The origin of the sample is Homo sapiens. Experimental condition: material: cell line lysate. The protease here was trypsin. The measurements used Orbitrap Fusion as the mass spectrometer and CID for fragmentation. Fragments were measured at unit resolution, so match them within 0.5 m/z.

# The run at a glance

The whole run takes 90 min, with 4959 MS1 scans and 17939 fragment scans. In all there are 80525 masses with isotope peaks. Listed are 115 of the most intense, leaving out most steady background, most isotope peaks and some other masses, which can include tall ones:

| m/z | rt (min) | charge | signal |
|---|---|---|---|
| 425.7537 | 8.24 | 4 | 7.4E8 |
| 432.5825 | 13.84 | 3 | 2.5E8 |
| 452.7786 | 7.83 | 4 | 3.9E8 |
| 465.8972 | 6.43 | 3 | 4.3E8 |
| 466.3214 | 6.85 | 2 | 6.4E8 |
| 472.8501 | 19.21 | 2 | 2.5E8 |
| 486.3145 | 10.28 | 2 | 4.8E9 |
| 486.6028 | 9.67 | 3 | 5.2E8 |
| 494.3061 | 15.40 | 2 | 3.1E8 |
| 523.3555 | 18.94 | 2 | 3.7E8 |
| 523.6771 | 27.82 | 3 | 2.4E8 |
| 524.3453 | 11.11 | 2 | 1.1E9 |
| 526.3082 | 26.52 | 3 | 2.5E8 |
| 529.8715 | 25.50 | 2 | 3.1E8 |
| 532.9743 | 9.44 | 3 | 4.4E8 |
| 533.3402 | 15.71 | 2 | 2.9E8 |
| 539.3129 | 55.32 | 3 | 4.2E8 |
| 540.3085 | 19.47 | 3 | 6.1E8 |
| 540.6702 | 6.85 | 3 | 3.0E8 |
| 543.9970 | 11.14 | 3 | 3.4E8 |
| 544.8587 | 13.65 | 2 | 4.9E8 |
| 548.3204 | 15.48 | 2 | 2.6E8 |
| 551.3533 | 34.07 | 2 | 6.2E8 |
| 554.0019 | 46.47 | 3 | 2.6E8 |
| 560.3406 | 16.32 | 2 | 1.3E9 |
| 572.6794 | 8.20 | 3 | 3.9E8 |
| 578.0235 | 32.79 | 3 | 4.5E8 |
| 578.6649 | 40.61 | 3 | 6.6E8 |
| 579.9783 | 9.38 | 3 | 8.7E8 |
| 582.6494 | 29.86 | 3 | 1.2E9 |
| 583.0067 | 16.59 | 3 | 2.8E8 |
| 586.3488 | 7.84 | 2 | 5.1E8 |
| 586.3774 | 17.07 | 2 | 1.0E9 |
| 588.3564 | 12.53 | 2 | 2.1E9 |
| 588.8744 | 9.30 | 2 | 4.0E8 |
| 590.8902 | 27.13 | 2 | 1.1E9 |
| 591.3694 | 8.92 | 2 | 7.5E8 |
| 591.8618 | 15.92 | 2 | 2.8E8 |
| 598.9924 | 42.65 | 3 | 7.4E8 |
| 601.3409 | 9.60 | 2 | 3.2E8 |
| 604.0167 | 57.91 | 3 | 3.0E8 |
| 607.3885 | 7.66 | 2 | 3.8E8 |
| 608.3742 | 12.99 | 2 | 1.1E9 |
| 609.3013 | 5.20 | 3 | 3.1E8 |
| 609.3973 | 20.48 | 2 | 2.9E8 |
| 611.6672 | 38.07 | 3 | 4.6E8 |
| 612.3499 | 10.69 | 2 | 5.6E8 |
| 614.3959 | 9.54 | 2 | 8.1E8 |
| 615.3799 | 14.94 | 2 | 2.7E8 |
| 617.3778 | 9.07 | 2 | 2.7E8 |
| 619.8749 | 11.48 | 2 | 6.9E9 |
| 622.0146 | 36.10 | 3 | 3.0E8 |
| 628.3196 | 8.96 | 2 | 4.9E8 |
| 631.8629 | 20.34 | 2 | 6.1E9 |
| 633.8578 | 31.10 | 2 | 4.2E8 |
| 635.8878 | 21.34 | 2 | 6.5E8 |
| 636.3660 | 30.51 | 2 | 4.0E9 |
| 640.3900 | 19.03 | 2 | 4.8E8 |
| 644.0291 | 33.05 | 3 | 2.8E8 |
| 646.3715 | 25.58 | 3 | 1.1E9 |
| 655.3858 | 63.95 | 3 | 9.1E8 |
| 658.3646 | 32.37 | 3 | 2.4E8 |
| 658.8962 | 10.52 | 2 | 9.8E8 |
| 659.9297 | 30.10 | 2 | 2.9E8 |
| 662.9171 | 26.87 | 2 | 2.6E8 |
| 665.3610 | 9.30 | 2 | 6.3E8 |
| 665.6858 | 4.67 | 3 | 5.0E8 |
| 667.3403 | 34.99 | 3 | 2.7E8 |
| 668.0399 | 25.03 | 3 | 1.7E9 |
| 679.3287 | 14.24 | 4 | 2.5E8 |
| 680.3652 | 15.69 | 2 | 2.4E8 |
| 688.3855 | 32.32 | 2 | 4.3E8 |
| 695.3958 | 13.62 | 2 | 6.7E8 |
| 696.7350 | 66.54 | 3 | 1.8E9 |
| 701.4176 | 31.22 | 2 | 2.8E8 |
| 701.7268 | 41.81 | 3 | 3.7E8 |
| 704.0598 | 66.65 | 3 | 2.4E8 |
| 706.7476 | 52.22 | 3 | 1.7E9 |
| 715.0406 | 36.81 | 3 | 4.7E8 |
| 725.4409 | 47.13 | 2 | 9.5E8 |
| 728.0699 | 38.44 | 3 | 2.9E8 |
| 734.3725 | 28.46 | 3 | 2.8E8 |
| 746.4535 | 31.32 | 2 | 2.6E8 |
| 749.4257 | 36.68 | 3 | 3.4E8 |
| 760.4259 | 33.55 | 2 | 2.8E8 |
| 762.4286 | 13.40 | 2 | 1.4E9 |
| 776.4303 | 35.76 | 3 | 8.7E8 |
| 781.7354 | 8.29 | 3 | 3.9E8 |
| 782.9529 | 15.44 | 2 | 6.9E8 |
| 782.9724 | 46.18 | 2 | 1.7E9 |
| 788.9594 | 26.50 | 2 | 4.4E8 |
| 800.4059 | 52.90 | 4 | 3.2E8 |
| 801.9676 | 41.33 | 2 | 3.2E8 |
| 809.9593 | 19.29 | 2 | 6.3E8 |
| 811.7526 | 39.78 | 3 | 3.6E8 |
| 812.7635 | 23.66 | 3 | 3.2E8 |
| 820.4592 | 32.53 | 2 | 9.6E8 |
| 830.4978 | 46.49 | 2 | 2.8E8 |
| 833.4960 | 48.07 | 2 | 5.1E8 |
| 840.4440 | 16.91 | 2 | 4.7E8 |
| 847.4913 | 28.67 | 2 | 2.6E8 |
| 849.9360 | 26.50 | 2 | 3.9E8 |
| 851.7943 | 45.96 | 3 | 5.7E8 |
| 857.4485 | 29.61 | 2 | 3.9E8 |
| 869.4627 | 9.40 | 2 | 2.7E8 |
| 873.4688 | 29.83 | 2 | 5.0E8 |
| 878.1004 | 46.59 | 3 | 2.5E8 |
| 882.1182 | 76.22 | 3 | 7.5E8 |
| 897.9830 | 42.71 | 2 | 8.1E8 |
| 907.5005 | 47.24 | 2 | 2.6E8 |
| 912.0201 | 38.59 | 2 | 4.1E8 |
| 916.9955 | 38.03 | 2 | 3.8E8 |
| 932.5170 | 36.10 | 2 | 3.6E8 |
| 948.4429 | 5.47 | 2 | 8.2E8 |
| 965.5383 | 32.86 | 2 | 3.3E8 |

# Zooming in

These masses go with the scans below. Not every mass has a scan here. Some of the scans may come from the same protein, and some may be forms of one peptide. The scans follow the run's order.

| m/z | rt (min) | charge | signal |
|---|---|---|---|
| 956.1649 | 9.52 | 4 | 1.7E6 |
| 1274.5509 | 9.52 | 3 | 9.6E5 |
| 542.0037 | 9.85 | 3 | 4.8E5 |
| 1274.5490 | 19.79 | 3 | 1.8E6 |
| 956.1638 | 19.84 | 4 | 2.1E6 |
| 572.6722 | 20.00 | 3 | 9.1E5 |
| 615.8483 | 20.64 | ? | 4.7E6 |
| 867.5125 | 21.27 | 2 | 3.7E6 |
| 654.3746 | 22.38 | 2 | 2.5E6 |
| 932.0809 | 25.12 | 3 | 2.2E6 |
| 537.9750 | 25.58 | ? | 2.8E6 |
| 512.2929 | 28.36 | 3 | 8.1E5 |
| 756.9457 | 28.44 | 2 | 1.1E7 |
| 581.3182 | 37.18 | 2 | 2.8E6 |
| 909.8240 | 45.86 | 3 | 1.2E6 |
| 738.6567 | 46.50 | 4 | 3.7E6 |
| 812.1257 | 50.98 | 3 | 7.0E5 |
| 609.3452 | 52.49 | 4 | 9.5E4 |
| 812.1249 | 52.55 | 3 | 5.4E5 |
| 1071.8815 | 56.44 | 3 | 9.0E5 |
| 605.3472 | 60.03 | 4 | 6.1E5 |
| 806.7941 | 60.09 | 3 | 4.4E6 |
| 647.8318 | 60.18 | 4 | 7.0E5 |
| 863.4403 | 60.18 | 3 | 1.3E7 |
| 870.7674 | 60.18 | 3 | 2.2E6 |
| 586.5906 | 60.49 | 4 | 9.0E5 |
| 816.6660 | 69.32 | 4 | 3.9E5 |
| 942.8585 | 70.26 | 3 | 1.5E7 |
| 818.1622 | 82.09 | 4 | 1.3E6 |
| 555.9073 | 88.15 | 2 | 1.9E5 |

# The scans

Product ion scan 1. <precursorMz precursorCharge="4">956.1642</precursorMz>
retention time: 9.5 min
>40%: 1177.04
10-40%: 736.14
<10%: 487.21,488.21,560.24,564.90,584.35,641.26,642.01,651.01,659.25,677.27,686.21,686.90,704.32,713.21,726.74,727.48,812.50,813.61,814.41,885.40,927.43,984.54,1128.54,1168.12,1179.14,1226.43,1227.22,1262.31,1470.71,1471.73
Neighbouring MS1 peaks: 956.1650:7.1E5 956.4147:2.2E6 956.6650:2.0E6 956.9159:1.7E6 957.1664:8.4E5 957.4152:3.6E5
Best match: (+229.16)-QEPEVN(+0.98)GGSGDAVPSGNEVSENM(+15.99)EEEAENQAESR (high)
Protein: Nuclear autoantigenic sperm protein (NASP, P49321)
Explained peaks:
736.14	b13++
812.50	b5
487.21	b2
1226.43	y22++
984.54	b7
1470.71	b13
651.01	b11++
713.21	b4
1471.73	b13 iso1
813.61	b5 iso1
584.35	b3
488.21	b2 iso1
1128.54	b9

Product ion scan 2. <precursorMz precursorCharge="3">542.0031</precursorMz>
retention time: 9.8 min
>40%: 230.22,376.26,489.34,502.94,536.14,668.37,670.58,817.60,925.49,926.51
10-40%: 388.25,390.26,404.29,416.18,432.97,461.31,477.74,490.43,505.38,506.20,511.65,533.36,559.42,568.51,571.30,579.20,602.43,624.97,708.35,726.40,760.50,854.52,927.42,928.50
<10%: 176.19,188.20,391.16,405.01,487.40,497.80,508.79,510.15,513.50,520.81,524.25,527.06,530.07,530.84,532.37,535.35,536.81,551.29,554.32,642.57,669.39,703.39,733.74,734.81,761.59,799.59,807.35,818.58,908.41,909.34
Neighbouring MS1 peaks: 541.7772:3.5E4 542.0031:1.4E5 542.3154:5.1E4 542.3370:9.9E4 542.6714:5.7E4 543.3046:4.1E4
Best match: (+229.16)-VAGNVHGGTILK(+229.16) (very high)
Protein: Cytosolic acyl coenzyme A thioester hydrolase (ACOT7, O00154)
Explained peaks:
536.14	parent-H2O+++
489.34	y2
376.26	y1
670.58	b5
817.60	y6
502.94	b9-H2O++
404.29	b6++
559.42	b10-H2O++
511.65	b9++
568.51	b10++
432.97	b7++ or y11+++
461.31	b8++
624.97	b11++
477.74	y7++
602.43	y3
760.50	y5
571.30	b4
490.43	y2 iso1
390.26	y9+++
818.58	y6 iso1
703.39	y4
554.32	b4-NH3
761.59	y5 iso1
799.59	y6-H2O
807.35	b6

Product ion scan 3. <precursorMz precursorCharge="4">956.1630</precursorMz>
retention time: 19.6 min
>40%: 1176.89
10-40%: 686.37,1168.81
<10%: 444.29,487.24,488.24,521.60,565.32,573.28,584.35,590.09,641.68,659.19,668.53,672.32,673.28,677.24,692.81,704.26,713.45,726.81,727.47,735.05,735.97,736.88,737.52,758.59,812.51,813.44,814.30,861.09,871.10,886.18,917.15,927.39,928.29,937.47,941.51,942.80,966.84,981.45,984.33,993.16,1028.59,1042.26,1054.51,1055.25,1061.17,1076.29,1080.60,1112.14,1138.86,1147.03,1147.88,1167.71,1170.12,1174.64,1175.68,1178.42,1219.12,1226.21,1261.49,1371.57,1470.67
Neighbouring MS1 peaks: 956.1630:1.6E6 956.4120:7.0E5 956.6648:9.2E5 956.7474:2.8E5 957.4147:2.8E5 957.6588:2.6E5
The same precursor as scan 1, but 10 min later. Shared peaks include that scan's b2, b3, b4, b5, b7, b13, b13++ and y22++.
Best match: (+229.16)-QEPEVN(+0.98)GGSGDAVPSGNEVSENM(+15.99)EEEAENQAESR (high)
Protein: Nuclear autoantigenic sperm protein (NASP, P49321)
Explained peaks:
1176.89	y21++
686.37	y6-H2O or b12++
735.97	b13++
812.51	b5
1226.21	y22++
487.24	b2
1470.67	b13
713.45	b4
984.33	b7
1261.49	y23++
584.35	b3
813.44	b5 iso1
488.24	b2 iso1

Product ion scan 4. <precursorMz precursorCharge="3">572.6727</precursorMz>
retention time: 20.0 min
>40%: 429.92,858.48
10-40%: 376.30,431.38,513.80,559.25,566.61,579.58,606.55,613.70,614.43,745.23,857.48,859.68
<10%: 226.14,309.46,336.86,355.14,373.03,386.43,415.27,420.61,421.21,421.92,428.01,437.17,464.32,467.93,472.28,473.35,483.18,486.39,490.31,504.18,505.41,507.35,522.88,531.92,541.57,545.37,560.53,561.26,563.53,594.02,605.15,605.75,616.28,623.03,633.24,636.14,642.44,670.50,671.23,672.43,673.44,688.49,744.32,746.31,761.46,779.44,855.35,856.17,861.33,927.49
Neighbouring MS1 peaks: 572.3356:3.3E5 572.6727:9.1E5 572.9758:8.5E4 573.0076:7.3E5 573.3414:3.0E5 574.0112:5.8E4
Best match: (+229.16)-NSVSQISVLS(-18.01)GGK(+229.16) (high)
Protein: Actin-related protein 2/3 complex subunit 1B (ARPC1B, O15143)
Explained peaks:
429.92	y7++ or b6++
858.48	y7 or b6
431.38	b2
579.58	b9++
513.80	b8-H2O++
559.25	y4
613.70	b10++
376.30	y1
486.39	y8++
490.31	y3
672.43	y5
472.28	y3-H2O
642.44	b11++
522.88	b8++
673.44	y5 iso1
927.49	b7-H2O
415.27	y2-H2O

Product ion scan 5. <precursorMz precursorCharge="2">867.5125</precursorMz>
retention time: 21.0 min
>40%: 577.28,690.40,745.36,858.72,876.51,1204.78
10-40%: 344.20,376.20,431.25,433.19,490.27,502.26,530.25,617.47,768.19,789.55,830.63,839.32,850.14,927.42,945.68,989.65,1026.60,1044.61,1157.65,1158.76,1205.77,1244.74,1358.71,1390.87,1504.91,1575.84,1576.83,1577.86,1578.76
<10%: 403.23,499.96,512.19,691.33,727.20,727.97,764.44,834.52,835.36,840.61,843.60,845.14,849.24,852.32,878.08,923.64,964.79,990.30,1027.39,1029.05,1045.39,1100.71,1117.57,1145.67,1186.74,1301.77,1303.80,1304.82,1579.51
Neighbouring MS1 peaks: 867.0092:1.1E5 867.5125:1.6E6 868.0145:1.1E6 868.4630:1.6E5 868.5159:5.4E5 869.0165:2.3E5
Against scan 4, the neutral mass is about 18.01 Da heavier. Recurring here: that scan's b2, y1 and y3. Moved by the same mass: scan 4's y4 to 577.28, y5 to 690.40.
Best match: (+229.16)-NSVSQISVLSGGK(+229.16) (very high)
Protein: Actin-related protein 2/3 complex subunit 1B (ARPC1B, O15143)
Explained peaks:
858.72	parent-H2O++
577.28	y4
1204.78	y10
876.51	y7
690.40	y5
745.36	b5
989.65	y8
490.27	y3
945.68	b7
1026.60	b8-H2O
1157.65	b9
789.55	y6
530.25	b3
431.25	b2
344.20	b1
1244.74	b10
1044.61	b8
1390.87	y12
1358.71	b12
617.47	b4
1158.76	b9 iso1
1205.77	y10 iso1
502.26	a3
433.19	y2
927.42	b7-H2O
376.20	y1
1117.57	y9
1303.80	y11
691.33	y5 iso1
1186.74	y10-H2O
840.61	b6-H2O
403.23	a2
512.19	b3-H2O
1304.82	y11 iso1
1100.71	y9-NH3
1301.77	b11

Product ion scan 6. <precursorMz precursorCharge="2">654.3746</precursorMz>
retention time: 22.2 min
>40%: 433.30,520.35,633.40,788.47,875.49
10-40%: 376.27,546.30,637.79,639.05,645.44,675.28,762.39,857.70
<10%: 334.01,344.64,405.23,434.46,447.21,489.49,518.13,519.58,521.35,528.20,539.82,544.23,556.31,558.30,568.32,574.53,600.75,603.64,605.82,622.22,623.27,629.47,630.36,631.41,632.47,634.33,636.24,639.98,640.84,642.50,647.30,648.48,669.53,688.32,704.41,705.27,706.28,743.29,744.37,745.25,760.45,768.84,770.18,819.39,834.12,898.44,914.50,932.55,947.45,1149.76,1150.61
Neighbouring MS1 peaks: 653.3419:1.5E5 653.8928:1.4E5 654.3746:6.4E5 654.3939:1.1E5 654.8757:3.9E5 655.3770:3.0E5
Best match: FGEVLEISGK(+229.16) (very high)
Protein: Phosducin-like protein 3 (PDCL3, Q9H2J4)
Explained peaks:
520.35	y3
433.30	y2
875.49	y6 or b8
788.47	b7
633.40	y4
762.39	y5
645.44	parent-H2O++
675.28	b6
546.30	b5
376.27	y1
744.37	y5-H2O
760.45	a7
521.35	y3 iso1
932.55	b9
647.30	a6
434.46	y2 iso1
634.33	y4 iso1
528.20	b5-H2O
745.25	y5-H2O iso1
405.23	a4
914.50	b9-H2O

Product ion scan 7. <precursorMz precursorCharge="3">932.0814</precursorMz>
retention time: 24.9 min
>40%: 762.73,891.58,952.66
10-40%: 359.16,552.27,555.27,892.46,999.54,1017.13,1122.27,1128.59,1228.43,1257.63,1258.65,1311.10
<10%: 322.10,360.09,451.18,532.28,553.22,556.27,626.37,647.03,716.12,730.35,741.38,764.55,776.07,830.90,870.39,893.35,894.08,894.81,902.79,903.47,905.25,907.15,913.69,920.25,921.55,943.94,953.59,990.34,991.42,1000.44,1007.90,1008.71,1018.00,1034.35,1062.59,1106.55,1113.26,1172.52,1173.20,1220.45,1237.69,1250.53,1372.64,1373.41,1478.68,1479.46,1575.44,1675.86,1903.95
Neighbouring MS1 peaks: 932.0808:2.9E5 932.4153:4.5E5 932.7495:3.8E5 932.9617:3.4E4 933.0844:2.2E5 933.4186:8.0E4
Best match: (+229.16)-EPVADEEEEDSDDDVEPITEFR (very high)
Protein: Methylosome subunit pICln (CLNS1A, P54105)
Explained peaks:
891.58	y7
952.66	b15++
1017.13	b16++
1122.27	b18++
1257.63	b9
892.46	y7 iso1
1228.43	b20-H2O++ or b20-NH3++
555.27	b3
1128.59	b8
999.54	b7
552.27	y4
359.16	b1
1258.65	b9 iso1
1372.64	b10
902.79	b14++
626.37	b4
741.38	b5
730.35	b11++
870.39	b6
1007.90	b16-H2O++
1172.52	b19++
322.10	y2
556.27	b3 iso1
1000.44	b7 iso1
451.18	y3
553.22	y4 iso1
1903.95	b15
360.09	b1 iso1

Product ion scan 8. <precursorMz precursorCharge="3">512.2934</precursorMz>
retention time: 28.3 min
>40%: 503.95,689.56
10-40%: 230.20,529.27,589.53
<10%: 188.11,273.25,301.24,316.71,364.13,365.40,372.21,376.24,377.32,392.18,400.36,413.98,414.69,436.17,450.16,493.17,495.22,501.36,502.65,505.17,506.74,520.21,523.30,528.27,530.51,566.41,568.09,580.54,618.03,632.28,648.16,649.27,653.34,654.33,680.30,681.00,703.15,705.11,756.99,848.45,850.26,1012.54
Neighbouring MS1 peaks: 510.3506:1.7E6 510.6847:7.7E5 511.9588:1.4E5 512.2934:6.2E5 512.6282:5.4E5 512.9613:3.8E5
Best match: no peptide assigned

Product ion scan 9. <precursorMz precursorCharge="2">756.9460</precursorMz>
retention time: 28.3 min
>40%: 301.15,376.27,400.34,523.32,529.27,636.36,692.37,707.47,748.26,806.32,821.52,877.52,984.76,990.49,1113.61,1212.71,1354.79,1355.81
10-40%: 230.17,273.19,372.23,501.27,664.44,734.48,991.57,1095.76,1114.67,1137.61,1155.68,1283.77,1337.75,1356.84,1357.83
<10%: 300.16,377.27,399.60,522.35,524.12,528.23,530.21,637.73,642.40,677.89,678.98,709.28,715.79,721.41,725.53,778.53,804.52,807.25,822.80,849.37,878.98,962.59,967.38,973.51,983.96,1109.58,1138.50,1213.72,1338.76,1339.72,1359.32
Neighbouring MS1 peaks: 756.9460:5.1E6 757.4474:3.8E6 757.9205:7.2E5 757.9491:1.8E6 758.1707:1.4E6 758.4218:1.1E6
Best match: (+229.16)-AVEYNALFK(+229.16) (very high)
Protein: AP-1 complex subunit gamma-1 (AP1G1, O43747)
Explained peaks:
984.76	y6
748.26	parent-H2O++
529.27	b3
523.32	y2
990.49	b7
877.52	b6
1113.61	y7
1212.71	y8
376.27	y1
821.52	y5
707.47	y4
636.36	y3
806.32	b5
301.15	b1
692.37	b4
400.34	b2
1137.61	b8
273.19	a1
1114.67	y7 iso1
501.27	a3
372.23	a2
991.57	b7 iso1
664.44	a4
807.25	b5 iso1
849.37	a6
1213.72	y8 iso1
530.21	b3 iso1
804.52	y5-NH3
1138.50	b8 iso1
962.59	a7
524.12	y2 iso1
1109.58	a8
377.27	y1 iso1
973.51	b7-NH3

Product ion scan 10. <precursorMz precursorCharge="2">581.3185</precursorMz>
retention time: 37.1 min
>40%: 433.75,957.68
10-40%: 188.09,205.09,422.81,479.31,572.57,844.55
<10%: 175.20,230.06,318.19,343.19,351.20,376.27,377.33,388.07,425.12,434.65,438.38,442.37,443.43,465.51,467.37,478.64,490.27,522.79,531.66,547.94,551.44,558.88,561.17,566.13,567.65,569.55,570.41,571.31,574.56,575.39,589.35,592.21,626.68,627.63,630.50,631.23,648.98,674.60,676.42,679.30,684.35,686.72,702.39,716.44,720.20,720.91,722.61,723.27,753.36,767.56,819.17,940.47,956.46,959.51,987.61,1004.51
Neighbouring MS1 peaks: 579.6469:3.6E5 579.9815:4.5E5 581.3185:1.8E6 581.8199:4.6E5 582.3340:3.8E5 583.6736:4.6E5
Best match: (+229.16)-LVQNC(+57.02)LW (very high)
Protein: Catenin beta-1 (CTNNB1, P35222) (or a close relative)
Explained peaks:
957.68	b6
572.57	parent-H2O++
844.55	b5
205.09	y1
188.09	y1-NH3
570.41	b3
318.19	y2
442.37	b2
684.35	b4
343.19	b1
720.20	y5
592.21	y4
571.31	b3 iso1
443.43	b2 iso1

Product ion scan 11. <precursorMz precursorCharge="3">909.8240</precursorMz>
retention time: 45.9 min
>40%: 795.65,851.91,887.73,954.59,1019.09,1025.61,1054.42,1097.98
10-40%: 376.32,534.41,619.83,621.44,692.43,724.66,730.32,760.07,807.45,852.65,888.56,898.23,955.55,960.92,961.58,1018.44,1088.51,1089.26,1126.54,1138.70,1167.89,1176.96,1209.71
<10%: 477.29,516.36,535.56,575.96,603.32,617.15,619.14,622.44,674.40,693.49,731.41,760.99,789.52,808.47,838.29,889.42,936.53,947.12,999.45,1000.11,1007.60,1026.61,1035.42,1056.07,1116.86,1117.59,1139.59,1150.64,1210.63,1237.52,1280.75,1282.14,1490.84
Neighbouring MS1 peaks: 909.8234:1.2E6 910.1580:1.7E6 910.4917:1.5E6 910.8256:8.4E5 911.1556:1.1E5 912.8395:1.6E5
Best match: (+229.16)-AANMIPAHDSPLAALAFDASGTK(+229.16) (very high)
Protein: WD repeat domain phosphoinositide-interacting protein 2 (WIPI2, Q9Y4P8)
Explained peaks:
795.65	b14++
887.73	b16++
1097.98	b20++
1054.42	b19++
851.91	b15++
954.59	y7
1025.61	y8
760.07	b13++
621.44	y4
534.41	y3
692.43	y5
807.45	y6
1176.96	b22++
730.32	b5
1126.54	b21++
1018.44	b18++ or b8-NH3
724.66	b12++
955.55	y7 iso1
1209.71	y10
1138.70	y9
960.92	b17++
1088.51	b20-H2O++
1167.89	b22-H2O++
376.32	y1
1139.59	y9 iso1
477.29	y2
1210.63	y10 iso1
1026.61	y8 iso1
575.96	b9++
603.32	y4-H2O
999.45	y18++
516.36	y3-H2O
1280.75	y11
1490.84	y13
808.47	y6 iso1
1237.52	b10
674.40	y5-H2O
693.49	y5 iso1
936.53	y7-H2O
1056.07	y19++
731.41	b5 iso1
535.56	y3 iso1
622.44	y4 iso1
1150.64	b9

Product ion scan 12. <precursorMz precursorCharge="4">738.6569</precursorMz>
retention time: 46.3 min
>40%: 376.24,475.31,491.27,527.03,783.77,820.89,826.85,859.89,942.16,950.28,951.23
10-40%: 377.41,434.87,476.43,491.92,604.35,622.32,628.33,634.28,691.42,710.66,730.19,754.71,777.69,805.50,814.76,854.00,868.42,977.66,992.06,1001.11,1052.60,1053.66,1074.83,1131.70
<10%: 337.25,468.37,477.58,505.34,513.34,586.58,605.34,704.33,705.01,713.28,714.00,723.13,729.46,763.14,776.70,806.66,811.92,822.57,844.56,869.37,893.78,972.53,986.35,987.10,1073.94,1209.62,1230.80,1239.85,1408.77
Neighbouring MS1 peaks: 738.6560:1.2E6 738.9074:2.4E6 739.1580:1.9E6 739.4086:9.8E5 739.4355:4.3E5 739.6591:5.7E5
Best match: (+229.16)-PADLQNLAPGTHPPFITFNSEVK(+229.16) (very high)
Protein: Chloride intracellular channel protein 4 (CLIC4, Q9Y696)
Explained peaks:
475.31	y2
376.24	y1
491.27	b7++
950.28	b16++ or y15++
754.71	y11++
434.87	b6++
1053.66	y7
476.43	y2 iso1
868.42	b6
1052.60	b8
604.35	y3
377.41	y1 iso1
691.42	y4
805.50	y5
634.28	y15+++
893.78	b15++
723.13	b12++
714.00	b12-H2O++
986.35	y16++
869.37	b6 iso1
1073.94	b18++
513.34	b3
806.66	y5 iso1

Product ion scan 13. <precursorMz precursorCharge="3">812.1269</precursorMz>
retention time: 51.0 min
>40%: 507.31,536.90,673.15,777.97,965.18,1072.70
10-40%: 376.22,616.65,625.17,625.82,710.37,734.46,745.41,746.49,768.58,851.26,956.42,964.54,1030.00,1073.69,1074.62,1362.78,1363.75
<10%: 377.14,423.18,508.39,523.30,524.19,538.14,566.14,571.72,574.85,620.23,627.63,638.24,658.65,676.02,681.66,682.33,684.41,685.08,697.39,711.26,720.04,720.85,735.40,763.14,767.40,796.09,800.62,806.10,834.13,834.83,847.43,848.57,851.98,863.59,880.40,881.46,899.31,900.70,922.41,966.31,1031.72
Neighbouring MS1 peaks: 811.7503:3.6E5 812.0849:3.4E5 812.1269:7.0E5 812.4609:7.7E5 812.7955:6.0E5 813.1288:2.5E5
Best match: (+229.16)-M(+15.99)SFVVPNQTLPQLNIMK(+229.16) (very high)
Protein: Inositol polyphosphate 5-phosphatase OCRL (OCRL, Q01968)
Explained peaks:
673.15	b10-H2O++
1072.70	y7
536.90	y7++
507.31	y2
1073.69	y7 iso1
964.54	b15++
1362.78	b10
851.26	b13++
710.37	b4
625.82	b9++
1363.75	b10 iso1
734.46	y4
1030.00	b16++ or y16++
376.22	y1
735.40	y4 iso1
682.33	b10++ or a4
574.85	b8++
711.26	b4 iso1
508.39	y2 iso1
847.43	y5

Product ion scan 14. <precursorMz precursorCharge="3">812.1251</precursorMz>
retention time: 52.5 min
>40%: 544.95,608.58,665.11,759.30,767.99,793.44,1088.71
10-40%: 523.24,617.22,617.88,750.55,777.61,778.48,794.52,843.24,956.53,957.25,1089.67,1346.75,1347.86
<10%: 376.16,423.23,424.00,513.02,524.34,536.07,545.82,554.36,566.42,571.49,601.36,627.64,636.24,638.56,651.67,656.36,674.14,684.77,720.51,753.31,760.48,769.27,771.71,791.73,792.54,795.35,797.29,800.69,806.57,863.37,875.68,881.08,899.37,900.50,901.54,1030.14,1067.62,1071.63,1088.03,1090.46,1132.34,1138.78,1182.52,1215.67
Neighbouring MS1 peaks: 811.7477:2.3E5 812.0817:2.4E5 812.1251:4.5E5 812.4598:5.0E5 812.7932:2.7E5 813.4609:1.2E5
Best match: (+229.16)-MSFVVPNQTLPQLNIM(+15.99)K(+229.16) (very high)
Protein: Inositol polyphosphate 5-phosphatase OCRL (OCRL, Q01968)
Explained peaks:
665.11	b10-H2O++
1088.71	y7
544.95	y7++
793.44	b5
608.58	b9-H2O++
1089.67	y7 iso1
1346.75	b10
956.53	b15++
1347.86	b10 iso1
523.24	y2
750.55	y4
777.61	b12-H2O++
794.52	b5 iso1
617.22	b9++
843.24	b13++
1030.14	b16++
524.34	y2 iso1
1071.63	y7-NH3
601.36	y8++
1215.67	b9-H2O

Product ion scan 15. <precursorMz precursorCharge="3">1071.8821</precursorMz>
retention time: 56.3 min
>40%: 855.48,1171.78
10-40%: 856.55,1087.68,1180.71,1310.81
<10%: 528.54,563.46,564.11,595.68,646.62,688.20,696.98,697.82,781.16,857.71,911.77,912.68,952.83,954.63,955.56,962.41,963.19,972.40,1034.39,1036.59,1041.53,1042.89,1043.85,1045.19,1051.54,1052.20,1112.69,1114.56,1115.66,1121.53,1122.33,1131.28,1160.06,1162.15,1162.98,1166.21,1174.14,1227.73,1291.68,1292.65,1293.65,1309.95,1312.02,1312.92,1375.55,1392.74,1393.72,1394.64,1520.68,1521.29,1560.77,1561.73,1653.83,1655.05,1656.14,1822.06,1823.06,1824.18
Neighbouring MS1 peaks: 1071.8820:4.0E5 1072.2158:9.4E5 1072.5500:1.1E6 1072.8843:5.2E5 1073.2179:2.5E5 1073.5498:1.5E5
Best match: (+229.16)-HEEEAFTAFTPAPEDSLASVPYPPLLR (high)
Protein: Small ribosomal subunit protein mS34 (MRPS34, P82930)
Explained peaks:
855.48	y7
595.68	y5
911.77	y17++
1392.74	b10
962.41	y18++
1393.72	b10 iso1
1041.53	y9
696.98	b10++
1291.68	b9
781.16	b12++
1312.92	y12
954.63	y8
1822.06	y17
1051.54	b17++
1560.77	b12

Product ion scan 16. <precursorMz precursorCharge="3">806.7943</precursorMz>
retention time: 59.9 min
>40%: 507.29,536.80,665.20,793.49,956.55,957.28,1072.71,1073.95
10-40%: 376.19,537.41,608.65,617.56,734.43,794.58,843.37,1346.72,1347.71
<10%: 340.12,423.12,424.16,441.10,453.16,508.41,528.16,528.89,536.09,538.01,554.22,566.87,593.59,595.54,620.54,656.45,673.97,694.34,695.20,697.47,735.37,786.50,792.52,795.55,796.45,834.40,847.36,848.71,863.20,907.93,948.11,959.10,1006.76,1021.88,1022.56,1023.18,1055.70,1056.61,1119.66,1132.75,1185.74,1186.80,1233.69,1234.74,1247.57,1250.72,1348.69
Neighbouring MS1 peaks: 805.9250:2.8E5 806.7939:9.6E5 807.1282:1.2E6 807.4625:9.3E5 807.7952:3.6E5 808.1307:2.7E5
Against scan 14, this peptide measures about 15.99 Da lighter. Recurring here: scan 14's b5, b9++, b10, b13++ and b15++. Shifted by that mass, divided by the ion's charge: scan 14's y2 to 507.29, y4 to 734.43, y7 to 1072.71, y7++ to 536.80, y8++ to 593.59.
Best match: (+229.16)-MSFVVPNQTLPQLNIMK(+229.16) (very high)
Protein: Inositol polyphosphate 5-phosphatase OCRL (OCRL, Q01968)
Explained peaks:
665.20	b10-H2O++
1072.71	y7
956.55	b15++
793.49	b5
536.80	y7++
507.29	y2
608.65	b9-H2O++
1346.72	b10
617.56	b9++
1347.71	b10 iso1
794.58	b5 iso1
843.37	b13++
734.43	y4
376.19	y1
566.87	b8++
593.59	y8++
620.54	y3
508.41	y2 iso1
673.97	b10++
863.20	y13++
735.37	y4 iso1
694.34	b4
786.50	b12++
1185.74	y8
1233.69	b9
1186.80	y8 iso1
1132.75	b8
1234.74	b9 iso1
695.20	b4 iso1

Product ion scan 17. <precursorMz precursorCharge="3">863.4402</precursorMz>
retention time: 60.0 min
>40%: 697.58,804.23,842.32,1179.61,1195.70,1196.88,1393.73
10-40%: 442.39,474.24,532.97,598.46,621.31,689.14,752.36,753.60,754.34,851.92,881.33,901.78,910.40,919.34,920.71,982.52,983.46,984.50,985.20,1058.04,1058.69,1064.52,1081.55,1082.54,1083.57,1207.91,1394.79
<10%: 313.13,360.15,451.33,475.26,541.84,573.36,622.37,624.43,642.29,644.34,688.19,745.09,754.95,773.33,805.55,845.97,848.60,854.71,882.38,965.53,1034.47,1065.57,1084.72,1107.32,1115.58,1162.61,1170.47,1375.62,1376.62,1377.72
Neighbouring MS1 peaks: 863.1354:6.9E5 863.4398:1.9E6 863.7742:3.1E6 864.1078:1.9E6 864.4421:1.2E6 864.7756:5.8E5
Best match: (+229.16)-VLMASTSYLPSQVTEMFNQGR (very high)
Protein: WD repeat domain phosphoinositide-interacting protein 2 (WIPI2, Q9Y4P8)
Explained peaks:
1195.70	b9
804.23	b13++
697.58	y12++
1196.88	b9 iso1
1393.73	y12
752.36	y6
1394.79	y12 iso1
474.24	y4
1082.54	b8
982.52	y8
621.31	y5
598.46	b9++
919.34	b15++ or b7
442.39	b2
984.50	b16++
1083.57	b8 iso1
983.46	y8 iso1
881.33	y7
1081.55	y9
1064.52	y9-NH3 or b8-H2O
1207.91	b20++
754.34	b12++ or y13++
1058.04	b17++
1376.62	y12-NH3
644.34	b4
475.26	y4 iso1
854.71	b14++
1377.72	y12-NH3 iso1
882.38	y7 iso1
622.37	y5 iso1
573.36	b3
1375.62	y12-H2O
360.15	y3

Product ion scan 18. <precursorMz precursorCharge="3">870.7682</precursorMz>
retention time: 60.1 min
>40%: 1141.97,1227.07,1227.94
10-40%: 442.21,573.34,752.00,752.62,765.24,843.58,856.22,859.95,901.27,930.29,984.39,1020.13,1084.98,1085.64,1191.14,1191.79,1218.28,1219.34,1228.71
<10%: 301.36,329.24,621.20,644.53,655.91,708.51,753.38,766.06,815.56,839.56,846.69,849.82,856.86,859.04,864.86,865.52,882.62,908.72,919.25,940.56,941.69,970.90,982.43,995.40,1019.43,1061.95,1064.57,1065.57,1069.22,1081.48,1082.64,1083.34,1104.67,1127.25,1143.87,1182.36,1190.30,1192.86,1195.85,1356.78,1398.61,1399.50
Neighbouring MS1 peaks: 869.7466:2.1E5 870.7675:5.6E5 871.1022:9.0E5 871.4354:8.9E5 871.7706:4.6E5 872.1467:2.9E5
Best match: no reliable match

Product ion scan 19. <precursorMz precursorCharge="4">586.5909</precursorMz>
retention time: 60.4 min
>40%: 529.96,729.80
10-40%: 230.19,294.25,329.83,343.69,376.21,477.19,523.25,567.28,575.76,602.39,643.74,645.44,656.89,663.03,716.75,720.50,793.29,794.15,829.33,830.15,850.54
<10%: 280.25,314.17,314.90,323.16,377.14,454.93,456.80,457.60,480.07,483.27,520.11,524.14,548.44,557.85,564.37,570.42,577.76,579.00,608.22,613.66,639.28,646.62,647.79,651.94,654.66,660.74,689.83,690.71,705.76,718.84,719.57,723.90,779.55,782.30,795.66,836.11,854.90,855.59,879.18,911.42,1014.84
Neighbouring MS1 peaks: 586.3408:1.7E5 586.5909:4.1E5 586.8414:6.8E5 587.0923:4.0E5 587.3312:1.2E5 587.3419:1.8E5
Best match: (+229.16)-K(+229.16)VPELMEMFLPATK(+229.16), carrying a sodium ion in place of a proton (+21.982 Da) at an undetermined site (high)
Protein: AP-1 complex subunit gamma-1 (AP1G1, O43747)
Explained peaks:
645.44	y4
793.29	b9++
716.75	y10++
376.21	y1
829.33	y12++
343.69	b2++
477.19	y2
294.25	b1++
548.44	y3
646.62	y4 iso1
377.14	y1 iso1
879.18	y13++

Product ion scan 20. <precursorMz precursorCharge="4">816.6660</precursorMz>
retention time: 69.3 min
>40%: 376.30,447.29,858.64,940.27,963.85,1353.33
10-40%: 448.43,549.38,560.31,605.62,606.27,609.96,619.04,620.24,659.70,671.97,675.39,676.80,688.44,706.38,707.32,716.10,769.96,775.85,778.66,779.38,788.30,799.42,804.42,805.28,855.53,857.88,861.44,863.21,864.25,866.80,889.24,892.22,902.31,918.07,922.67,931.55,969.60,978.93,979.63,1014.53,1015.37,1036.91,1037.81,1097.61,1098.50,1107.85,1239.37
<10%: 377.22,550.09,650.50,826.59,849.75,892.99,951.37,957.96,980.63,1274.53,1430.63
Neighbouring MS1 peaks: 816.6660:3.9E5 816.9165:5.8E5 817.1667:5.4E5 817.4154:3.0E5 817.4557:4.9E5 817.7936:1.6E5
Best match: (+229.16)-SLQENEEEEIGNLELAWDM(+15.99)LDLAK(+229.16) (high)
Protein: Nuclear autoantigenic sperm protein (NASP, P49321)
Explained peaks:
447.29	y2
376.30	y1
1014.53	b16++
1107.85	b17++
857.88	b13++
922.67	b14++
978.93	b15++
675.39	y4
560.31	y3
619.04	y8++
788.30	y5
448.43	y2 iso1
889.24	y13++
377.22	y1 iso1
1430.63	b10

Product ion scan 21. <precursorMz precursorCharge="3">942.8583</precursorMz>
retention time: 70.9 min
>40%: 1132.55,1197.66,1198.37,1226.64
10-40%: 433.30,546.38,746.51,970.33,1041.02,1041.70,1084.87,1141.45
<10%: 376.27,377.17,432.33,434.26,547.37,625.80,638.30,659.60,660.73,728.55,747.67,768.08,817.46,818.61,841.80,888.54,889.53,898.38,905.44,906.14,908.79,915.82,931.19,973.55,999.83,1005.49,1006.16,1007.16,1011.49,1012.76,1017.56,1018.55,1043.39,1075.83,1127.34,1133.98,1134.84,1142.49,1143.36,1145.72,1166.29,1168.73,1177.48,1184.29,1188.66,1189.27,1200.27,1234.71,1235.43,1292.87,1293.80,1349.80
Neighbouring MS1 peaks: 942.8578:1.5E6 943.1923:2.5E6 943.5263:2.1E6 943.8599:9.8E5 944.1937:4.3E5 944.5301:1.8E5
Best match: (+229.16)-HLVM(+15.99)GDIPAAVNAFQEAASLLGK(+229.16) (very high)
Protein: Nuclear autoantigenic sperm protein (NASP, P49321)
Explained peaks:
1132.55	b20-H2O++ or b20-NH3++
1197.66	b21++
1226.64	b22++
433.30	y2
1141.45	b20++
546.38	y3
1084.87	b19++
1041.02	b18++
746.51	y5
970.33	b16++
659.60	y4
1005.49	b17++
1075.83	b19-H2O++
1011.49	b7
768.08	b13++
376.27	y1
817.46	y6
908.79	y16++
888.54	y7
905.44	b15++
547.37	y3 iso1
434.26	y2 iso1
747.67	y5 iso1
818.61	y6 iso1
1017.56	y8
889.53	y7 iso1
377.17	y1 iso1
660.73	y4 iso1

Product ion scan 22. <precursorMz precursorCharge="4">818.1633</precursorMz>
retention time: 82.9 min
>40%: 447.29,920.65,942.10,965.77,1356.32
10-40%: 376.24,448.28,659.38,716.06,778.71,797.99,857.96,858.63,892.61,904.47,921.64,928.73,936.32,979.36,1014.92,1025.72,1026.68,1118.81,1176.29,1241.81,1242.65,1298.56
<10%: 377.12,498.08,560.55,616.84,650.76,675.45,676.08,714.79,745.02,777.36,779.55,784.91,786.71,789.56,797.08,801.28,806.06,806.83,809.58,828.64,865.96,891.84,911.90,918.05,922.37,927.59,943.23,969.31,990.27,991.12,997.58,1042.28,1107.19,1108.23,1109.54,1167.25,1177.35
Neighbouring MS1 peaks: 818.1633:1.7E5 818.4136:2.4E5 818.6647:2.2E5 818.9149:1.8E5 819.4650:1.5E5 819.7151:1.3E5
Best match: (+229.16)-SLQENEEEEIGNLELAWDMLDLAK(+229.16) with a sodium ion in place of a proton (+21.982 Da) (unlocalised) (low)
Protein: Nuclear autoantigenic sperm protein (NASP, P49321), if the peptide is right
Explained peaks:
920.65	y14++
447.29	y2
376.24	y1
1014.92	b16++
716.06	b10++
659.38	a4 or b9++
1241.81	b19++
778.71	y11++
1298.56	b20++
979.36	b15++
1176.29	b18++
448.28	y2 iso1
857.96	b13++
377.12	y1 iso1
891.84	y13++
675.45	y4
922.37	b14++
1167.25	b18-H2O++
560.55	y3

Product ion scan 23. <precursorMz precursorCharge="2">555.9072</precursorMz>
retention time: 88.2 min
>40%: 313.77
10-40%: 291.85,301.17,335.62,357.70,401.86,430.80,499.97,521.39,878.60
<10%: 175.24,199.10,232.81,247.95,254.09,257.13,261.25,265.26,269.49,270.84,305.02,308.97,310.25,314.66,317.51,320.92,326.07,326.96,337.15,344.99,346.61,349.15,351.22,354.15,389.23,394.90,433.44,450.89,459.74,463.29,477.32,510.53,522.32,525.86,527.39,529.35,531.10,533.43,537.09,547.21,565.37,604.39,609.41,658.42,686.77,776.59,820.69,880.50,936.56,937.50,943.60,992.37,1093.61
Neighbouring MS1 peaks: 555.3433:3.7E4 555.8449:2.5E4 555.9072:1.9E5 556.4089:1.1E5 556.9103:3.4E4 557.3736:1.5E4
Best match: no peptide assigned

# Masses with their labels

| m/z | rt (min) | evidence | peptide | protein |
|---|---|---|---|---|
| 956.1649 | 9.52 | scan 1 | (+229.16)-QEPEVN(+0.98)GGSGDAVPSGNEVSENM(+15.99)EEEAENQAESR | NASP |
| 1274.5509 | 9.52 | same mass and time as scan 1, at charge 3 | (+229.16)-QEPEVN(+0.98)GGSGDAVPSGNEVSENM(+15.99)EEEAENQAESR | NASP |
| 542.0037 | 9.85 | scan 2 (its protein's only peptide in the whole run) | (+229.16)-VAGNVHGGTILK(+229.16) | ACOT7 (rests on one peptide) |
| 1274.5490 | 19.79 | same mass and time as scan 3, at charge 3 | (+229.16)-QEPEVN(+0.98)GGSGDAVPSGNEVSENM(+15.99)EEEAENQAESR | NASP |
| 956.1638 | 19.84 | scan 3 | (+229.16)-QEPEVN(+0.98)GGSGDAVPSGNEVSENM(+15.99)EEEAENQAESR | NASP |
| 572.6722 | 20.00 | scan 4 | (+229.16)-NSVSQISVLS(-18.01)GGK(+229.16) | ARPC1B |
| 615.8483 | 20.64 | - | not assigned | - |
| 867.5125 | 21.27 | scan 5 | (+229.16)-NSVSQISVLSGGK(+229.16) | ARPC1B |
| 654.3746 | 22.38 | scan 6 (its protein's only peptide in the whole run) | FGEVLEISGK(+229.16) | PDCL3 (rests on one peptide) |
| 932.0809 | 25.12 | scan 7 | (+229.16)-EPVADEEEEDSDDDVEPITEFR | CLNS1A |
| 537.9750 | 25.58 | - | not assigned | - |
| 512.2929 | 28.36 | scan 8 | not assigned | - |
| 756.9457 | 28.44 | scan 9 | (+229.16)-AVEYNALFK(+229.16) | AP1G1 |
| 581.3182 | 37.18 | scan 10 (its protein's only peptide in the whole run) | (+229.16)-LVQNC(+57.02)LW | CTNNB1 (or a close relative) (rests on one peptide) |
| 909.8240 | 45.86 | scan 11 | (+229.16)-AANMIPAHDSPLAALAFDASGTK(+229.16) | WIPI2 |
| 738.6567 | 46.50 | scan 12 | (+229.16)-PADLQNLAPGTHPPFITFNSEVK(+229.16) | CLIC4 |
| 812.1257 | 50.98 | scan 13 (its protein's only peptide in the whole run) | (+229.16)-M(+15.99)SFVVPNQTLPQLNIMK(+229.16) | OCRL (rests on one peptide) |
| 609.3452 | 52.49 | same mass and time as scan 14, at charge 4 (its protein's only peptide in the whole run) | (+229.16)-MSFVVPNQTLPQLNIM(+15.99)K(+229.16) | OCRL (rests on one peptide) |
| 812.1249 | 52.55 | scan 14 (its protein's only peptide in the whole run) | (+229.16)-MSFVVPNQTLPQLNIM(+15.99)K(+229.16) | OCRL (rests on one peptide) |
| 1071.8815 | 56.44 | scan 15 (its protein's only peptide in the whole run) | (+229.16)-HEEEAFTAFTPAPEDSLASVPYPPLLR | MRPS34 (rests on one peptide) |
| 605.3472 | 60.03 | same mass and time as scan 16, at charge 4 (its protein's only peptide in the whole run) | (+229.16)-MSFVVPNQTLPQLNIMK(+229.16) | OCRL (rests on one peptide) |
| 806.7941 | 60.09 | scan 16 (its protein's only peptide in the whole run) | (+229.16)-MSFVVPNQTLPQLNIMK(+229.16) | OCRL (rests on one peptide) |
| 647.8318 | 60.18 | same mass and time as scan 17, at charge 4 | (+229.16)-VLMASTSYLPSQVTEMFNQGR | WIPI2 |
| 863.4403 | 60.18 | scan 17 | (+229.16)-VLMASTSYLPSQVTEMFNQGR | WIPI2 |
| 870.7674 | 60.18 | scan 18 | not assigned | - |
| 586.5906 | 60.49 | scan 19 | (+229.16)-K(+229.16)VPELMEMFLPATK(+229.16) with a sodium ion in place of a proton (+21.982 Da); the site is not settled | AP1G1 |
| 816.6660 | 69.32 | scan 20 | (+229.16)-SLQENEEEEIGNLELAWDM(+15.99)LDLAK(+229.16) | NASP |
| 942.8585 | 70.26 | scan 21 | (+229.16)-HLVM(+15.99)GDIPAAVNAFQEAASLLGK(+229.16) | NASP |
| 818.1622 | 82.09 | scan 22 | (+229.16)-SLQENEEEEIGNLELAWDMLDLAK(+229.16) + a sodium ion in place of a proton (+21.982 Da) (site open) (only a guess) | NASP, if the peptide is right |
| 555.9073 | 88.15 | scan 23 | not assigned | - |

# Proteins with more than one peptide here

- Scans 1, 3, 20 and 21: 3 peptides of Nuclear autoantigenic sperm protein (NASP, P49321). These scans cover residues 53-75, 503-526 and 737-770 of its 788 residues. Scan 22 may belong here too.
- Scans 9 and 19: 2 peptides of AP-1 complex subunit gamma-1 (AP1G1, O43747). These scans cover residues 167-180 and 563-571 of its 822 residues.
- Scans 11 and 17: 2 peptides of WD repeat domain phosphoinositide-interacting protein 2 (WIPI2, Q9Y4P8). These scans cover residues 194-216 and 298-318 of its 454 residues.